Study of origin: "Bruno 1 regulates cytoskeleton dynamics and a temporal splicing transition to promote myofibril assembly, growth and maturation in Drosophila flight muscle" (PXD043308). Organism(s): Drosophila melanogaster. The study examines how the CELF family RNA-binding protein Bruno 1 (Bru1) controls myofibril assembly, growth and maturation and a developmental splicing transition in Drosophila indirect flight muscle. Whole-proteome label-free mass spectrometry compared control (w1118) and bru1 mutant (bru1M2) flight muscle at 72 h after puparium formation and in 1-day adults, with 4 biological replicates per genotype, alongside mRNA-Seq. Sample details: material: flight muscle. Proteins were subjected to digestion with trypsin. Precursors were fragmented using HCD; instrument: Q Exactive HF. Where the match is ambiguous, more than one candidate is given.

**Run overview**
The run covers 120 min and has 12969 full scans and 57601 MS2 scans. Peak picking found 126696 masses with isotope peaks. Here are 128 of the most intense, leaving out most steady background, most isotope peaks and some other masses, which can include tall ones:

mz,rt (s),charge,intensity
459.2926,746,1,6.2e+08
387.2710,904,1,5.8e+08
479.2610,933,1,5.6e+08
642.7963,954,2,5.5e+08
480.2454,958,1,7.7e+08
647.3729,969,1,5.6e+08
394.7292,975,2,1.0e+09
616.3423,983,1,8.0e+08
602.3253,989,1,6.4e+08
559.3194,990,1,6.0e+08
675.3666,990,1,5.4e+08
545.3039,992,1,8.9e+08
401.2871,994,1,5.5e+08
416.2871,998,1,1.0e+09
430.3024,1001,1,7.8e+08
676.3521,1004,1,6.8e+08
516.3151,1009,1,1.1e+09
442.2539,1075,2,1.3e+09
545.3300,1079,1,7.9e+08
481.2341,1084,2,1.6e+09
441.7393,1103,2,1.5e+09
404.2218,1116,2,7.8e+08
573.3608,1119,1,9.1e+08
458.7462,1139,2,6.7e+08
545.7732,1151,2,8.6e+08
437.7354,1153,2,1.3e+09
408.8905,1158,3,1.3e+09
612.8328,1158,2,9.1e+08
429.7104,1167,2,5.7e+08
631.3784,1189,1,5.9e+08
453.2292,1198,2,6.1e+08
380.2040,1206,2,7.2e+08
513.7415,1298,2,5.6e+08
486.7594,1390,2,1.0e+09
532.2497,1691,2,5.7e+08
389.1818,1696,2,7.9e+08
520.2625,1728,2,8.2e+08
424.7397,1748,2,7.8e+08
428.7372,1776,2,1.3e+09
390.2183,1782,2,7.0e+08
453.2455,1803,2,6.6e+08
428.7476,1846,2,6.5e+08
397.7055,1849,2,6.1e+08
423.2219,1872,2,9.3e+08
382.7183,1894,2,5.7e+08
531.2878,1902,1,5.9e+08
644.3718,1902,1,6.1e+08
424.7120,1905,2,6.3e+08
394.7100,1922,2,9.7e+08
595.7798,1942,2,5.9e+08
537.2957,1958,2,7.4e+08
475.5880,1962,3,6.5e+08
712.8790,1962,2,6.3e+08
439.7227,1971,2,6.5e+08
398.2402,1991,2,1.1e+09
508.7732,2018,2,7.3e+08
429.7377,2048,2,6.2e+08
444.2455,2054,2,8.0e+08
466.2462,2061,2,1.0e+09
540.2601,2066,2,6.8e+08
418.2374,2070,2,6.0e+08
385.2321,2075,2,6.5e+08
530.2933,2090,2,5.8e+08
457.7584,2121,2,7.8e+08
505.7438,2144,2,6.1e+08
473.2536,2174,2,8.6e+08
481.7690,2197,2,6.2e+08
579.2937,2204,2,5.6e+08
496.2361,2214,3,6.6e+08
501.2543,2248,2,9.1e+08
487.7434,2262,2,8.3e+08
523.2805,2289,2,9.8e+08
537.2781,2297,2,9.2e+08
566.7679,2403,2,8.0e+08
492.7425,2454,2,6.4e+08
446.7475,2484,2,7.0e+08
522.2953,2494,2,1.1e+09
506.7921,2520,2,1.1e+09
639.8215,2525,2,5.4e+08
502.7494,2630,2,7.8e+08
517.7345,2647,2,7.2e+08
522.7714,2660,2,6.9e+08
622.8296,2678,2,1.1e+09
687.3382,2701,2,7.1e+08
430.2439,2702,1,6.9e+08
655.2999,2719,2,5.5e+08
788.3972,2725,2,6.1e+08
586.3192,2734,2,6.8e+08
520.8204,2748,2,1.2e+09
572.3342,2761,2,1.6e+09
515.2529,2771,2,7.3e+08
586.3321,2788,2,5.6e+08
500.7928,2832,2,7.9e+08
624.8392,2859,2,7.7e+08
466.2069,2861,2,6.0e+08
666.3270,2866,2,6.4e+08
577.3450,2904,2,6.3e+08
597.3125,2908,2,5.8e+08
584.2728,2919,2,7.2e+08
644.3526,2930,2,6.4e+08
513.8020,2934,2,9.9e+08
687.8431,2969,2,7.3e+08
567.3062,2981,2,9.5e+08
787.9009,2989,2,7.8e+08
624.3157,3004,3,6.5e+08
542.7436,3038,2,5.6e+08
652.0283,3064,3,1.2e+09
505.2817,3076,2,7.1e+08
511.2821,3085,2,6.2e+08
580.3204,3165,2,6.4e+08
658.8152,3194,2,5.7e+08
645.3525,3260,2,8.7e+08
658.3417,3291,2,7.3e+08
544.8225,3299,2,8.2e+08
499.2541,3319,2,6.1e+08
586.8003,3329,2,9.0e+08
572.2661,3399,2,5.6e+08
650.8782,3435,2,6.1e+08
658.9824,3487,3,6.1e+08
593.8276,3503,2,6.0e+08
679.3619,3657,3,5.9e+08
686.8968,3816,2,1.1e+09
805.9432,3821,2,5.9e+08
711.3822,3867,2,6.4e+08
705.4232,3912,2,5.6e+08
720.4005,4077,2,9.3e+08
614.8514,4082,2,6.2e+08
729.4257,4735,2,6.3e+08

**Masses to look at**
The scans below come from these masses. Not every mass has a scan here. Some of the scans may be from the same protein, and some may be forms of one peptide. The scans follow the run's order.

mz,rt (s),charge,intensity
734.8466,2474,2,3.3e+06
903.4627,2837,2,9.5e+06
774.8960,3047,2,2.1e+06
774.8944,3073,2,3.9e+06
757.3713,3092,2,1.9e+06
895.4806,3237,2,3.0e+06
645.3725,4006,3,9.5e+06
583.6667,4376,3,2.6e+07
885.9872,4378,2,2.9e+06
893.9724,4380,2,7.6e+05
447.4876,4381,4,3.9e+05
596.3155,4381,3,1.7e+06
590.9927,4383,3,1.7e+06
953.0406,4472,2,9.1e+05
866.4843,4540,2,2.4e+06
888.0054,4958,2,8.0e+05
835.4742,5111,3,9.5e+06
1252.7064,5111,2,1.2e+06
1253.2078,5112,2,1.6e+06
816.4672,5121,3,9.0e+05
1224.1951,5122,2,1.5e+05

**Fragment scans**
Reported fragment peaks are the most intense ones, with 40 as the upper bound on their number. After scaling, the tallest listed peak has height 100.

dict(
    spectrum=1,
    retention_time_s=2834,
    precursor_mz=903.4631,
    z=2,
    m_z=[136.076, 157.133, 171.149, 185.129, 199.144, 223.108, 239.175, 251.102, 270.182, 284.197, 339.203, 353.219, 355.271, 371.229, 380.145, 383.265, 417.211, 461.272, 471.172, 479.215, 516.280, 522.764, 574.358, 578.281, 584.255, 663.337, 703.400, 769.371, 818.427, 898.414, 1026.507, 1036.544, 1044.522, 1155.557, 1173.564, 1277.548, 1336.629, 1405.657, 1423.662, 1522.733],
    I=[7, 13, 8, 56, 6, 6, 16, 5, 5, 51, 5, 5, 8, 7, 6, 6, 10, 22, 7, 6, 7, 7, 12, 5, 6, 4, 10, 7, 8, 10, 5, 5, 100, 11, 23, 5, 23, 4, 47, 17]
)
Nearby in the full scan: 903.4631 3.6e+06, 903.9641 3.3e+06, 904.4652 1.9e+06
Potential peptides:
#1 IAVVSYEPEDEIK[+57.0215]EK | 0.60
#2 IAVVSYEPEDEIKE[+57.0215]K | 0.10
These differ only in where the modification sits.
Identified fragments, taking the likeliest candidate:
  461.27 y3
  574.36 y4
  703.40 y5
  818.43 y6
  1044.52 y8
  522.76 y8²⁺
  1173.56 y9
  1336.63 y10
  1423.66 y11
  1522.73 y12
  185.13 b2
  284.20 b3
  383.27 b4
  1026.51 y8-H2O
  1155.56 y9-H2O
  578.28 y9-H2O²⁺
  1405.66 y11-H2O
  157.13 a2
  355.27 a4
  171.15 int. VV-CO
  199.14 int. VV
  223.11 int. SY-CO
  251.10 int. SY
  270.18 int. AVV
  380.15 int. SYE
  471.17 int. EPED
  479.22 int. VSYE
  584.26 int. PEDEI
  769.37 int. PEDEIK[+57.0215]
  136.08 immonium Y

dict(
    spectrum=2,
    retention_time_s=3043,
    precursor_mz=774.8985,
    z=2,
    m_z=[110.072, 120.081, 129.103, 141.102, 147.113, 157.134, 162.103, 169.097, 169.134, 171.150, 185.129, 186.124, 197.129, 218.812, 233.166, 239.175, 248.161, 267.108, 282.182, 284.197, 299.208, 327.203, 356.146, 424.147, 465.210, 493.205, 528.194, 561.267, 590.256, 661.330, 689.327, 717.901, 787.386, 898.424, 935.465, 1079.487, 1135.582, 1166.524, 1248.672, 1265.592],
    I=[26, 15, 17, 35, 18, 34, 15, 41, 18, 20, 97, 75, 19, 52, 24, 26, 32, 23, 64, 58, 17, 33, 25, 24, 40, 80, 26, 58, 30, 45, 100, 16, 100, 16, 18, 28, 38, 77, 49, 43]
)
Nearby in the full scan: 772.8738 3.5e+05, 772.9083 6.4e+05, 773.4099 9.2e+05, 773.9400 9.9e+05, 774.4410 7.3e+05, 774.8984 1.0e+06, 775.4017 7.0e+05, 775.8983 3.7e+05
Potential peptides:
#1 IAVVSYEPE[+57.0215]DEIK | 0.30
#2 IAVVSYEPEDE[+57.0215]IK | 0.30
#3 IAVVSYEPED[+57.0215]EIK | 0.10
These differ only in where the modification sits.
Identified fragments, taking the likeliest candidate:
  147.11 y1
  787.39 y6
  1079.49 y8
  1166.52 y9
  1265.59 y10
  185.13 b2
  284.20 b3
  129.10 y1-H2O
  898.42 y7-H2O
  157.13 a2
  528.19 int. EPE[+57.0215]D

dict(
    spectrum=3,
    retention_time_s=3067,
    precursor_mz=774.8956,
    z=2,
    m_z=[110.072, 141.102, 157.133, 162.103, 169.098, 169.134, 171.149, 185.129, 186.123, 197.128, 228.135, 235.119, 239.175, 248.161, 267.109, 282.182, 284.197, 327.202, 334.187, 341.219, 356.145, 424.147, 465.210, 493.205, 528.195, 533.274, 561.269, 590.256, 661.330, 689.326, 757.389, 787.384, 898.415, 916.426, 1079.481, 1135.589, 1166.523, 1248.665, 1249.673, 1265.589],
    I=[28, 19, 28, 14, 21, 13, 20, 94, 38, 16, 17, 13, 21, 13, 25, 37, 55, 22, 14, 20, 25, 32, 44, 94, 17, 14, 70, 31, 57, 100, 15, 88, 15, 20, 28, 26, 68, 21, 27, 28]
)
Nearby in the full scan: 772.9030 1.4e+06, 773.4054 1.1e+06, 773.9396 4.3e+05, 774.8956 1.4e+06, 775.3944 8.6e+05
Potential peptides:
#1 IAVVSYEPEDEIK[+57.0215] | 0.45
#2 IAVVSYEPEDE[+57.0215]IK | 0.15
#3 IAVVSYEPE[+57.0215]DEIK | 0.15
These differ only in where the modification sits.
Identified fragments, taking the likeliest candidate:
  787.38 y6
  916.43 y7
  1079.48 y8
  1166.52 y9
  1265.59 y10
  185.13 b2
  284.20 b3
  186.12 y1-H2O
  898.42 y7-H2O
  157.13 a2
  356.15 int. EPE

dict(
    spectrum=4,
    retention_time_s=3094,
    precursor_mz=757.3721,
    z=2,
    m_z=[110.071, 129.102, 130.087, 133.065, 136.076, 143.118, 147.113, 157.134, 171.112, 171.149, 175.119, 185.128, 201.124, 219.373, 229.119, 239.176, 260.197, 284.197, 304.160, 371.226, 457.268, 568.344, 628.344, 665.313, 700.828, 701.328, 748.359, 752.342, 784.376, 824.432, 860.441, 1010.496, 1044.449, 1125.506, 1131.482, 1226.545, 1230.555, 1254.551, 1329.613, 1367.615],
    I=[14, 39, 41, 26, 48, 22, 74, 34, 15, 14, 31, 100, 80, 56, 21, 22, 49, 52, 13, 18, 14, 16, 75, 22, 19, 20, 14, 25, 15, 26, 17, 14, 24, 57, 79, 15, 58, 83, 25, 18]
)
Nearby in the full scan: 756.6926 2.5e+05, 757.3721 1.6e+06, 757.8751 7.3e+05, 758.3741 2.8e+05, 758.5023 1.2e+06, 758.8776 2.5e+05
Potential peptides:
#1 IAVVSYEPEDEIK plus a sodium ion in place of a proton (+21.982 Da), site not determined | 0.90
Identified fragments:
  147.11 y1
  260.20 y2
  1044.45 y8
  1131.48 y9
  1230.56 y10
  1329.61 y11
  665.31 y11²⁺
  700.83 y12²⁺
  185.13 b2
  284.20 b3
  1125.51 b10
  1254.55 b11
  129.10 y1-H2O
  130.09 y1-NH3
  371.23 y3-H2O
  157.13 a2
  143.12 int. AV-CO
  171.11 int. AV
  136.08 immonium Y
  701.33 y12²⁺+i

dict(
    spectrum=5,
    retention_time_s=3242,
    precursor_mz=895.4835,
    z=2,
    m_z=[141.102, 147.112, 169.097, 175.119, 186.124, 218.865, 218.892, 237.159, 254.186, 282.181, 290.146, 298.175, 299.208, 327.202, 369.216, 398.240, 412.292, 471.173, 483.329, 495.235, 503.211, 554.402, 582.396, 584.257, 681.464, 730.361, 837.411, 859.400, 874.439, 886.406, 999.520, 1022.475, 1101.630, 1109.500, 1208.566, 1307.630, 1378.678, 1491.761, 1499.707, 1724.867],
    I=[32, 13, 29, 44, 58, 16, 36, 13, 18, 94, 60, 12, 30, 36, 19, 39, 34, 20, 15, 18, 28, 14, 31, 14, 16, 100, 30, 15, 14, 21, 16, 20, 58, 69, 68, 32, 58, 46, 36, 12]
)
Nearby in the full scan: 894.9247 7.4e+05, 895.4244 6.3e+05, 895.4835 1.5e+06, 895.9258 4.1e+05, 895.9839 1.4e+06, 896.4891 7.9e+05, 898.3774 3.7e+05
Potential peptides:
#1 LK[+57.0215]IAVVSYEPEDEIK | 0.70
Identified fragments:
  147.11 y1
  730.36 y6
  859.40 y7
  1022.48 y8
  1109.50 y9
  1208.57 y10
  1307.63 y11
  1378.68 y12
  1491.76 y13
  299.21 b2
  412.29 b3
  483.33 b4
  582.40 b5
  681.46 b6
  282.18 b2-NH3
  554.40 a5
  471.17 int. EPED
  584.26 int. PEDEI

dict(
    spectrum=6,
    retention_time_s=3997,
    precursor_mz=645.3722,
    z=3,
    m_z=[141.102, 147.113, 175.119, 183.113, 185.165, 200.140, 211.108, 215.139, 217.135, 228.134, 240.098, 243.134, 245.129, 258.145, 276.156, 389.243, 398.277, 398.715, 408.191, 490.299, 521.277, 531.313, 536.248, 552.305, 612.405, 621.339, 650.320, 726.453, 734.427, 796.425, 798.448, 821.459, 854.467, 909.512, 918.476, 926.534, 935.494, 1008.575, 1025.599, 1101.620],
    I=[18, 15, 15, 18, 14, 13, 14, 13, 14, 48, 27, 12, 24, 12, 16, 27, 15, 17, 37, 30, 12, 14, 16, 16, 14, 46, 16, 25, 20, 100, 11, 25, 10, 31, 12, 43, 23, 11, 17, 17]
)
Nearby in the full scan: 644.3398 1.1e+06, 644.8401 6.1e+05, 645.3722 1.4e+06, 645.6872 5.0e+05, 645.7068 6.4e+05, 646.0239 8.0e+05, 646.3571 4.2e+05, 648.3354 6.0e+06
Potential peptides:
#1 K[+57.0215]LVTLNAEVIPFYLEK | 0.65
#2 [+57.0215]-KLVTLNAEVIPFYLEK | 0.10
These differ only in where the modification sits.
Identified fragments, taking the likeliest candidate:
  147.11 y1
  276.16 y2
  389.24 y3
  552.31 y4
  796.43 y6
  398.72 y6²⁺
  909.51 y7
  1008.58 y8
  398.28 b3
  612.41 b5
  726.45 b6
  926.53 b8
  1025.60 b9
  258.15 y2-H2O
  141.10 b2-H2O²⁺
  821.46 b14-NH3²⁺
  200.14 int. LN-CO
  215.14 int. TL
  217.14 int. PF-CO
  228.13 int. LN
  243.13 int. LE
  245.13 int. PF
  408.19 int. PFY
  521.28 int. IPFY
  650.32 int. PFYLE

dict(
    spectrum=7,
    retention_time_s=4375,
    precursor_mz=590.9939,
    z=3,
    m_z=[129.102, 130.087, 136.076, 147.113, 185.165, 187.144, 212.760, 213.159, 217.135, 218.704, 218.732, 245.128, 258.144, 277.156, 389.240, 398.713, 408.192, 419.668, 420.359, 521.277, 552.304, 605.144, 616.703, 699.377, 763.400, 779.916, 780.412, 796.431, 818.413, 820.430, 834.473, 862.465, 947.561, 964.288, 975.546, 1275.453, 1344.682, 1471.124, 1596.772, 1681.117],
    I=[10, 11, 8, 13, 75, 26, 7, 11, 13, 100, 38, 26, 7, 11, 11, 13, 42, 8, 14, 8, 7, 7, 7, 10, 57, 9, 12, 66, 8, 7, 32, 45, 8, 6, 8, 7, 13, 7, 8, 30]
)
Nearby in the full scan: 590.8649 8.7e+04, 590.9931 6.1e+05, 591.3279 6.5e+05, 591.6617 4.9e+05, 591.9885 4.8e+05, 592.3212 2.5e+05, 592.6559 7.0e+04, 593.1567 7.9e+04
Potential peptides:
#1 LVTLNAEVIPFYLEK with a sodium ion in place of a proton (+21.982 Da) (unlocalised) | 0.90
Identified fragments:
  147.11 y1
  389.24 y3
  552.30 y4
  699.38 y5
  796.43 y6
  398.71 y6²⁺
  1344.68 y11
  779.92 y13²⁺
  213.16 b2
  763.40 b7
  862.47 b8
  975.55 b9
  129.10 y1-H2O
  130.09 y1-NH3
  258.14 y2-H2O
  820.43 y14-H2O²⁺
  185.17 a2
  834.47 a8
  947.56 a9
  217.14 int. PF-CO
  245.13 int. PF
  277.16 int. YL
  408.19 int. PFY
  521.28 int. IPFY
  136.08 immonium Y
  780.41 y13²⁺+i

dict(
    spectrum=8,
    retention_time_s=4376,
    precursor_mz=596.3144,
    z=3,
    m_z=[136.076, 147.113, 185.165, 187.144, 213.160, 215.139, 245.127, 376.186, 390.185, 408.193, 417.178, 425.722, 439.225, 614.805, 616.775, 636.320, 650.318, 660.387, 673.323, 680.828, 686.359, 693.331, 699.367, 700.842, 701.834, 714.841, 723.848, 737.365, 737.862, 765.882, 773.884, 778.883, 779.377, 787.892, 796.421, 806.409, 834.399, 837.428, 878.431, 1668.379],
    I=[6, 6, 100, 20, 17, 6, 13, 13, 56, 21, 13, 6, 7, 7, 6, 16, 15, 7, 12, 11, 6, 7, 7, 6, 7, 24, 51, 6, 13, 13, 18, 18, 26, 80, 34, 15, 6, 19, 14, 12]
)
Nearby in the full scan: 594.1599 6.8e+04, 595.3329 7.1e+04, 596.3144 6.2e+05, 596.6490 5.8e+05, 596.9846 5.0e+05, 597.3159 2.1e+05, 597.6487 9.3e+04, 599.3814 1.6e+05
Against scan 7, the neutral mass is about 15.96 Da heavier. Recurring here: that scan's b2, y1, y5 and y6. Moved by the same mass, divided by the ion's charge: that scan's b8 to 878.43, y13²⁺ to 787.89.
Potential peptides:
#1 LVTLNAEVIPFYLEK with a calcium ion in place of two protons (+37.947 Da); the site is not settled | 0.90
Identified fragments:
  147.11 y1
  699.37 y5
  796.42 y6
  680.83 y11²⁺
  737.37 y12²⁺
  787.89 y13²⁺
  837.43 y14²⁺
  213.16 b2
  878.43 b8
  614.81 y10-H2O²⁺
  778.88 y13-H2O²⁺
  779.38 y13-NH3²⁺
  185.17 a2
  187.14 int. TL-CO
  215.14 int. TL
  245.13 int. PF
  408.19 int. PFY
  650.32 int. PFYLE
  136.08 immonium Y

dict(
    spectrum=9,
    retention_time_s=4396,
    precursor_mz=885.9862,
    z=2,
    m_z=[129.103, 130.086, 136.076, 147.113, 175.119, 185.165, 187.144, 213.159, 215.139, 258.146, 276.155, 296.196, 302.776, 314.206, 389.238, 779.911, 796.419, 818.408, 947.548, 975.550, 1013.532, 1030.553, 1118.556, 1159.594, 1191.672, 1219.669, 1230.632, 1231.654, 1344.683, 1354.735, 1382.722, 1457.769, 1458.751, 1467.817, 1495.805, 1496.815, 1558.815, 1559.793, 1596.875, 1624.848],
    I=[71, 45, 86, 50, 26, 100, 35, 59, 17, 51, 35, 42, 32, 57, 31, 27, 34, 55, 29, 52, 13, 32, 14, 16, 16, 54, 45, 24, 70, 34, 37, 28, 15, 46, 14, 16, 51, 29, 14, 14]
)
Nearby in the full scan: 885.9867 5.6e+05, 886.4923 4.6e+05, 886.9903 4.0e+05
Same neutral mass as scan 7, at another charge and at about the same time. The peaks in common include scan 7's b2, b9, y1, y3, y6, y11 and y13²⁺.
Potential peptides:
#1 LVTLNAEVIPFYLEK with a sodium ion in place of a proton (+21.982 Da); the site is not settled | 0.90
Identified fragments:
  147.11 y1
  276.16 y2
  389.24 y3
  796.42 y6
  1159.59 y9
  1230.63 y10
  1344.68 y11
  1457.77 y12
  1558.82 y13
  779.91 y13²⁺
  213.16 b2
  314.21 b3
  975.55 b9
  1219.67 b11
  1382.72 b12
  1495.81 b13
  1624.85 b14
  129.10 y1-H2O
  130.09 y1-NH3
  258.15 y2-H2O
  296.20 b3-H2O
  185.17 a2
  947.55 a9
  1191.67 a11
  1354.74 a12
  1467.82 a13
  187.14 int. TL-CO
  215.14 int. TL
  136.08 immonium Y
  1496.82 b13+i

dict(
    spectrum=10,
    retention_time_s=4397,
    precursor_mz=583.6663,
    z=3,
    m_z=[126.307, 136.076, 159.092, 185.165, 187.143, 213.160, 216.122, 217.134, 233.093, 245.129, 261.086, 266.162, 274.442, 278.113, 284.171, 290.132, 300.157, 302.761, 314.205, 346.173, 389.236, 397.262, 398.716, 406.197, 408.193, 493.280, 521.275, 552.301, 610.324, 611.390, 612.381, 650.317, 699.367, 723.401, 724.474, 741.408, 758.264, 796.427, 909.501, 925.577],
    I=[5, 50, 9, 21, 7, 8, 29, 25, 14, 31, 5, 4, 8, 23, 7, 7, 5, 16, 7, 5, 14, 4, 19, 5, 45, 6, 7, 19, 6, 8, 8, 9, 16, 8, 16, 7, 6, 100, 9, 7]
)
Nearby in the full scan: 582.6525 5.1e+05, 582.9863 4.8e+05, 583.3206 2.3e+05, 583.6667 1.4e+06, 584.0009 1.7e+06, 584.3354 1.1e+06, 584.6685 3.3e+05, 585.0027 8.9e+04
Against scan 9, the neutral mass is about 21.98 Da lighter. The peaks in common include that scan's b2, b3, y3 and y6.
Potential peptides:
#1 LVTLNAEVIPFYLEK | 0.99
Identified fragments:
  389.24 y3
  552.30 y4
  699.37 y5
  796.43 y6
  398.72 y6²⁺
  909.50 y7
  213.16 b2
  314.21 b3
  612.38 b6
  741.41 b7
  723.40 b7-H2O
  185.17 a2
  217.13 int. PF-CO
  245.13 int. PF
  406.20 int. YLE
  408.19 int. PFY
  521.28 int. IPFY
  650.32 int. PFYLE
  136.08 immonium Y

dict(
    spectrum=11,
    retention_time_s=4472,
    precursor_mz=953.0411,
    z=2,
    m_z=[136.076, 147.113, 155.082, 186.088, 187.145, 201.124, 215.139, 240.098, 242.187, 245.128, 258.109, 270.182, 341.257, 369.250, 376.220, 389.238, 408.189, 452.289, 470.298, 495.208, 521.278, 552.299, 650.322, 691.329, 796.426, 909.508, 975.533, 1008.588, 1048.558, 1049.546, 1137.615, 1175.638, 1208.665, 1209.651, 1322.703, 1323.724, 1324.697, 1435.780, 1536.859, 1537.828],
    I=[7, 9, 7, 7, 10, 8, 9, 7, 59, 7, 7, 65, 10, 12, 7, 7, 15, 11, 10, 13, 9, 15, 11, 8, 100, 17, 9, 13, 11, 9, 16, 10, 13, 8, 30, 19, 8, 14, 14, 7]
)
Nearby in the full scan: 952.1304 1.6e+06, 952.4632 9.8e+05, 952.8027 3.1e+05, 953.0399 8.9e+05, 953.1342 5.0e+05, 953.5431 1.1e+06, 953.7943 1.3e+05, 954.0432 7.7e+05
Against scan 10, this peptide measures about 156.09 Da heavier. Shared peaks include scan 10's y3, y4, y6 and y7. Shifted by that mass: that scan's b2 to 369.25 (b3 here), b3 to 470.30 (b4 here).
Potential peptides:
#1 K[+27.9949]LVTLNAEVIPFYLEK | 0.90
Identified fragments:
  147.11 y1
  389.24 y3
  552.30 y4
  796.43 y6
  909.51 y7
  1008.59 y8
  1137.62 y9
  1208.67 y10
  1322.70 y11
  1435.78 y12
  270.18 b2
  369.25 b3
  470.30 b4
  452.29 b4-H2O
  242.19 a2
  341.26 a3
  186.09 int. NA
  187.15 int. TL-CO
  201.12 int. VT
  215.14 int. TL
  245.13 int. PF
  408.19 int. PFY
  521.28 int. IPFY
  650.32 int. PFYLE
  136.08 immonium Y

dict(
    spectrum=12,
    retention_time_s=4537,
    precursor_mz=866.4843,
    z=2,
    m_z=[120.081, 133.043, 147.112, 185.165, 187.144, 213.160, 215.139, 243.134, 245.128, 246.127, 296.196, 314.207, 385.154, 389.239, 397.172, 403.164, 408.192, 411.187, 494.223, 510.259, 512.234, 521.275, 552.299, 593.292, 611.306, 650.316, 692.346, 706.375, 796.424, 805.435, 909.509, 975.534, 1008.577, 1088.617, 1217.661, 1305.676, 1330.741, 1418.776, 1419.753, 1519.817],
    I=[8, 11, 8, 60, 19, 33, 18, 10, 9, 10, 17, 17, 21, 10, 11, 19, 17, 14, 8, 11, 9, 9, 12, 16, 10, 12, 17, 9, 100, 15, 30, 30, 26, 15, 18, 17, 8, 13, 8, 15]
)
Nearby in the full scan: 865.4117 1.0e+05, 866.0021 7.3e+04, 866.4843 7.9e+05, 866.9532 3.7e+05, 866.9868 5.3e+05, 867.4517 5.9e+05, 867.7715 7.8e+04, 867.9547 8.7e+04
Compared with scan 10, the neutral mass is about 17.02 Da lighter. Shared peaks include that scan's b2, b3, y3, y4, y6 and y7.
Potential peptides:
#1 LVTLN[-17.0265]AEVIPFYLEK | 0.70
Identified fragments:
  147.11 y1
  389.24 y3
  552.30 y4
  796.42 y6
  909.51 y7
  1008.58 y8
  1305.68 y11
  1418.78 y12
  1519.82 y13
  213.16 b2
  314.21 b3
  296.20 b3-H2O
  706.38 b7-H2O
  805.44 b8-H2O
  185.17 a2
  187.14 int. TL-CO
  215.14 int. TL
  243.13 int. LE
  245.13 int. PF
  397.17 int. N[-17.0265]AEV
  408.19 int. PFY
  411.19 int. LN[-17.0265]AE
  521.28 int. IPFY
  650.32 int. PFYLE
  120.08 immonium F

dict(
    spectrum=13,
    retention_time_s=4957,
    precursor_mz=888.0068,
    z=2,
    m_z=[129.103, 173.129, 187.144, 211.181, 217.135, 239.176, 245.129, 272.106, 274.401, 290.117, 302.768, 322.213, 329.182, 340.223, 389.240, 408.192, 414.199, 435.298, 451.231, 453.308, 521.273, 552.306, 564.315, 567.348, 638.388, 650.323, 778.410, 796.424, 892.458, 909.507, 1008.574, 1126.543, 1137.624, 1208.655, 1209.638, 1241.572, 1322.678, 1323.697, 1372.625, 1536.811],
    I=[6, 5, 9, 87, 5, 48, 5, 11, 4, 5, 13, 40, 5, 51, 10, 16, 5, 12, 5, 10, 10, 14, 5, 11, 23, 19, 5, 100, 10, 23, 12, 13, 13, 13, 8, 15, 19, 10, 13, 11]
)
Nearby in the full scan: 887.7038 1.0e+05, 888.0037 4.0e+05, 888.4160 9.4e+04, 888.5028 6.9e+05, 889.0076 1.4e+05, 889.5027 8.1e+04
Against scan 10, the neutral mass is about 26.02 Da heavier. Recurring here: scan 10's y3, y4, y6 and y7. Shifted by that mass: scan 10's b2 to 239.18, b3 to 340.22, b6 to 638.39.
Potential peptides:
#1 [+26.0157]-LVTLNAEVIPFYLEK | 0.90
Identified fragments:
  389.24 y3
  552.31 y4
  796.42 y6
  909.51 y7
  1008.57 y8
  1137.62 y9
  1208.66 y10
  1536.81 y13
  239.18 b2
  340.22 b3
  453.31 b4
  567.35 b5
  638.39 b6
  129.10 y1-H2O
  778.41 y6-H2O
  322.21 b3-H2O
  435.30 b4-H2O
  211.18 a2
  217.14 int. PF-CO
  245.13 int. PF
  329.18 int. TLN
  408.19 int. PFY
  414.20 int. NAEV
  521.27 int. IPFY
  650.32 int. PFYLE

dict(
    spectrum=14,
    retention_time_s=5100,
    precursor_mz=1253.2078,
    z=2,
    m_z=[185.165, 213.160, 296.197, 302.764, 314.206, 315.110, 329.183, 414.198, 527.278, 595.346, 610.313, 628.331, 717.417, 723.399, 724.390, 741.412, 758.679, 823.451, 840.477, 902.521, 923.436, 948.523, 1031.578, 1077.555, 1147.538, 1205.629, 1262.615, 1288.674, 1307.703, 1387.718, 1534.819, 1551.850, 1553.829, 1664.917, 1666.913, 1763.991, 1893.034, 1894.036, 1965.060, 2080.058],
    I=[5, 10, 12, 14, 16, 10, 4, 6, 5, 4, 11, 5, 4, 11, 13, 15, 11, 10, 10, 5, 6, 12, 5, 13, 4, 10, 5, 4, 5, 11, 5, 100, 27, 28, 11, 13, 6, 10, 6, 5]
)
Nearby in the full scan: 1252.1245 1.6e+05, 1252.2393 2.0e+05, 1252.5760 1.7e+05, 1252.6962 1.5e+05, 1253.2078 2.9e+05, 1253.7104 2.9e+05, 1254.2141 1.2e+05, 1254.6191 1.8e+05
Potential peptides:
#1 LVTLNAEVIPFYLEK[+58.0055]LEQTVK | 0.35
Identified fragments:
  717.42 y6
  1894.04 y15
  1965.06 y16
  213.16 b2
  314.21 b3
  741.41 b7
  840.48 b8
  1534.82 y12-H2O
  296.20 b3-H2O
  595.35 b6-NH3
  723.40 b7-H2O
  724.39 b7-NH3
  823.45 b8-NH3
  185.17 a2
  329.18 int. TLN
  414.20 int. NAEV

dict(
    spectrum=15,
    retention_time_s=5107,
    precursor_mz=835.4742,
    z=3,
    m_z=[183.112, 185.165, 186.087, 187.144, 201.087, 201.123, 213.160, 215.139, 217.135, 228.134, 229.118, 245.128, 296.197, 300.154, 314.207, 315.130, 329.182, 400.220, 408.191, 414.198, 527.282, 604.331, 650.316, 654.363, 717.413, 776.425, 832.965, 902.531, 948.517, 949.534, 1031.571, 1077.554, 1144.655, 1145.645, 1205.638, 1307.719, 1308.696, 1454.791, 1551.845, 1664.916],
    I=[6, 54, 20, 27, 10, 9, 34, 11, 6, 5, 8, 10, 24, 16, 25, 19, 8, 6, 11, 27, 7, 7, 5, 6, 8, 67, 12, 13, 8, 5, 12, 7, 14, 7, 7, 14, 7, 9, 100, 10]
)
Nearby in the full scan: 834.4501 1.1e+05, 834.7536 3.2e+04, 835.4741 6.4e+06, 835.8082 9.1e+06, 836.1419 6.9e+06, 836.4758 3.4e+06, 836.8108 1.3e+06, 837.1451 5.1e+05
Against scan 10, the neutral mass is about 755.42 Da heavier. The peaks in common include scan 10's b2 and b3. Moved by the same mass, divided by the ion's charge: that scan's y3 to 1144.66 (y9 here), y4 to 1307.72 (y10 here), y5 to 1454.79 (y11 here), y6 to 1551.85 (y12 here), y6²⁺ to 776.43 (y12²⁺ here).
Potential peptides:
#1 LVTLNAEVIPFYLEK[+57.0215]LEQTVK | 0.90
Identified fragments:
  604.33 y5
  717.41 y6
  902.53 y7
  1031.57 y8
  1144.66 y9
  1307.72 y10
  654.36 y10²⁺
  1454.79 y11
  1551.85 y12
  776.43 y12²⁺
  1664.92 y13
  832.97 y13²⁺
  213.16 b2
  314.21 b3
  296.20 b3-H2O
  185.17 a2
  183.11 int. VT-H2O
  186.09 int. NA
  187.14 int. TL-CO
  201.09 int. AE
  201.12 int. VT
  215.14 int. TL
  217.14 int. PF-CO
  228.13 int. LN
  229.12 int. EV
  245.13 int. PF
  300.15 int. AEV
  315.13 int. NAE
  329.18 int. TLN
  400.22 int. TLNA
  408.19 int. PFY
  414.20 int. NAEV
  650.32 int. PFYLE

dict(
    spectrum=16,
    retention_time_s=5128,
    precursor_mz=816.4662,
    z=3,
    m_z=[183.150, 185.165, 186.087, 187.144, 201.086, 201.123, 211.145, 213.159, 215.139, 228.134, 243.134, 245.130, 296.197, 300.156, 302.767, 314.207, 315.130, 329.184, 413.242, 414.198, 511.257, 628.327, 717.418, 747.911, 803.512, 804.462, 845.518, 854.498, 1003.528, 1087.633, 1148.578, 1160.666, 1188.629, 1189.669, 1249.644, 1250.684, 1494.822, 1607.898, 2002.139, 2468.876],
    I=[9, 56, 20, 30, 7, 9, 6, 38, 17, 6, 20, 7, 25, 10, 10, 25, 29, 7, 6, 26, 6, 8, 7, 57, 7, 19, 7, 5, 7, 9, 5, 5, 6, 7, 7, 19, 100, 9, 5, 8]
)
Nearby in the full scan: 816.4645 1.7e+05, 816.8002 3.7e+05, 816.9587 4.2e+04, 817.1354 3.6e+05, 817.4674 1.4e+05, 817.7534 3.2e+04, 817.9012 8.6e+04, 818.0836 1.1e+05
Compared with scan 15, this peptide measures about 57.02 Da lighter. Recurring here: scan 15's b2, b3 and y6. Moved by the same mass, divided by the ion's charge: that scan's y7 to 845.52, y9 to 1087.63, y10 to 1250.68, y12 to 1494.82, y12²⁺ to 747.91.
Potential peptides:
#1 LVTLNAEVIPFYLEKLEQTVK | 0.90
Identified fragments:
  717.42 y6
  845.52 y7
  1087.63 y9
  1250.68 y10
  1494.82 y12
  747.91 y12²⁺
  1607.90 y13
  804.46 y13²⁺
  213.16 b2
  314.21 b3
  296.20 b3-H2O
  185.17 a2
  183.15 int. IP-CO
  186.09 int. NA
  187.14 int. TL-CO
  201.09 int. AE
  201.12 int. VT
  211.15 int. IP
  215.14 int. TL
  228.13 int. LN
  243.13 int. LE
  245.13 int. PF
  300.16 int. AEV
  315.13 int. NAE
  329.18 int. TLN
  414.20 int. NAEV

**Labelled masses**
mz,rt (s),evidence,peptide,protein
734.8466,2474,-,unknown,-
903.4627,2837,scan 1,IAVVSYEPEDEIK[+57.0215]EK (uncertain),"GstS1, if the peptide is right"
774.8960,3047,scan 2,IAVVSYEPE[+57.0215]DEIK (only a guess),"GstS1, if the peptide is right"
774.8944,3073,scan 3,IAVVSYEPEDEIK[+57.0215] (only a guess),"GstS1, if the peptide is right"
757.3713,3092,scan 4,"IAVVSYEPEDEIK plus a sodium ion in place of a proton (+21.982 Da), site not determined",GstS1
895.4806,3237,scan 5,LK[+57.0215]IAVVSYEPEDEIK (uncertain),"GstS1, if the peptide is right"
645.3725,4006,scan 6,K[+57.0215]LVTLNAEVIPFYLEK (uncertain),"GstS1, if the peptide is right"
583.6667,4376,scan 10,LVTLNAEVIPFYLEK,GstS1
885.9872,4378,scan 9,LVTLNAEVIPFYLEK with a sodium ion in place of a proton (+21.982 Da) (unlocalised),GstS1
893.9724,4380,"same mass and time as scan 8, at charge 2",LVTLNAEVIPFYLEK with a calcium ion in place of two protons (+37.947 Da) (unlocalised),GstS1
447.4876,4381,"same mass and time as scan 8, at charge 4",LVTLNAEVIPFYLEK with a calcium ion in place of two protons (+37.947 Da) (unlocalised),GstS1
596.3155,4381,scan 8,"LVTLNAEVIPFYLEK, carrying a calcium ion in place of two protons (+37.947 Da) at an undetermined site",GstS1
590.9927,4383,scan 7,LVTLNAEVIPFYLEK with a sodium ion in place of a proton (+21.982 Da); the site is not settled,GstS1
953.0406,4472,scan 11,K[+27.9949]LVTLNAEVIPFYLEK,GstS1
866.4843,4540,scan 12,LVTLN[-17.0265]AEVIPFYLEK (uncertain),"GstS1, if the peptide is right"
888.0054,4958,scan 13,[+26.0157]-LVTLNAEVIPFYLEK,GstS1
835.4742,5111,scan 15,LVTLNAEVIPFYLEK[+57.0215]LEQTVK,GstS1
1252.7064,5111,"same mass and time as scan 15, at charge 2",LVTLNAEVIPFYLEK[+57.0215]LEQTVK,GstS1
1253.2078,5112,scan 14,LVTLNAEVIPFYLEK[+58.0055]LEQTVK (only a guess),"GstS1, if the peptide is right"
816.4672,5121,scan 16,LVTLNAEVIPFYLEKLEQTVK,GstS1
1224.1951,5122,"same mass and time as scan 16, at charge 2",LVTLNAEVIPFYLEKLEQTVK,GstS1

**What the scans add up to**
- Scans 4, 7, 8, 9, 10, 11, 13, 15 and 16: 4 peptides of Glutathione S-transferase S1 (GstS1, P41043). These scans cover residues 148-160 and 163-184 of its 249 residues. Scans 1, 2, 3, 5, 6, 12 and 14 may belong here too.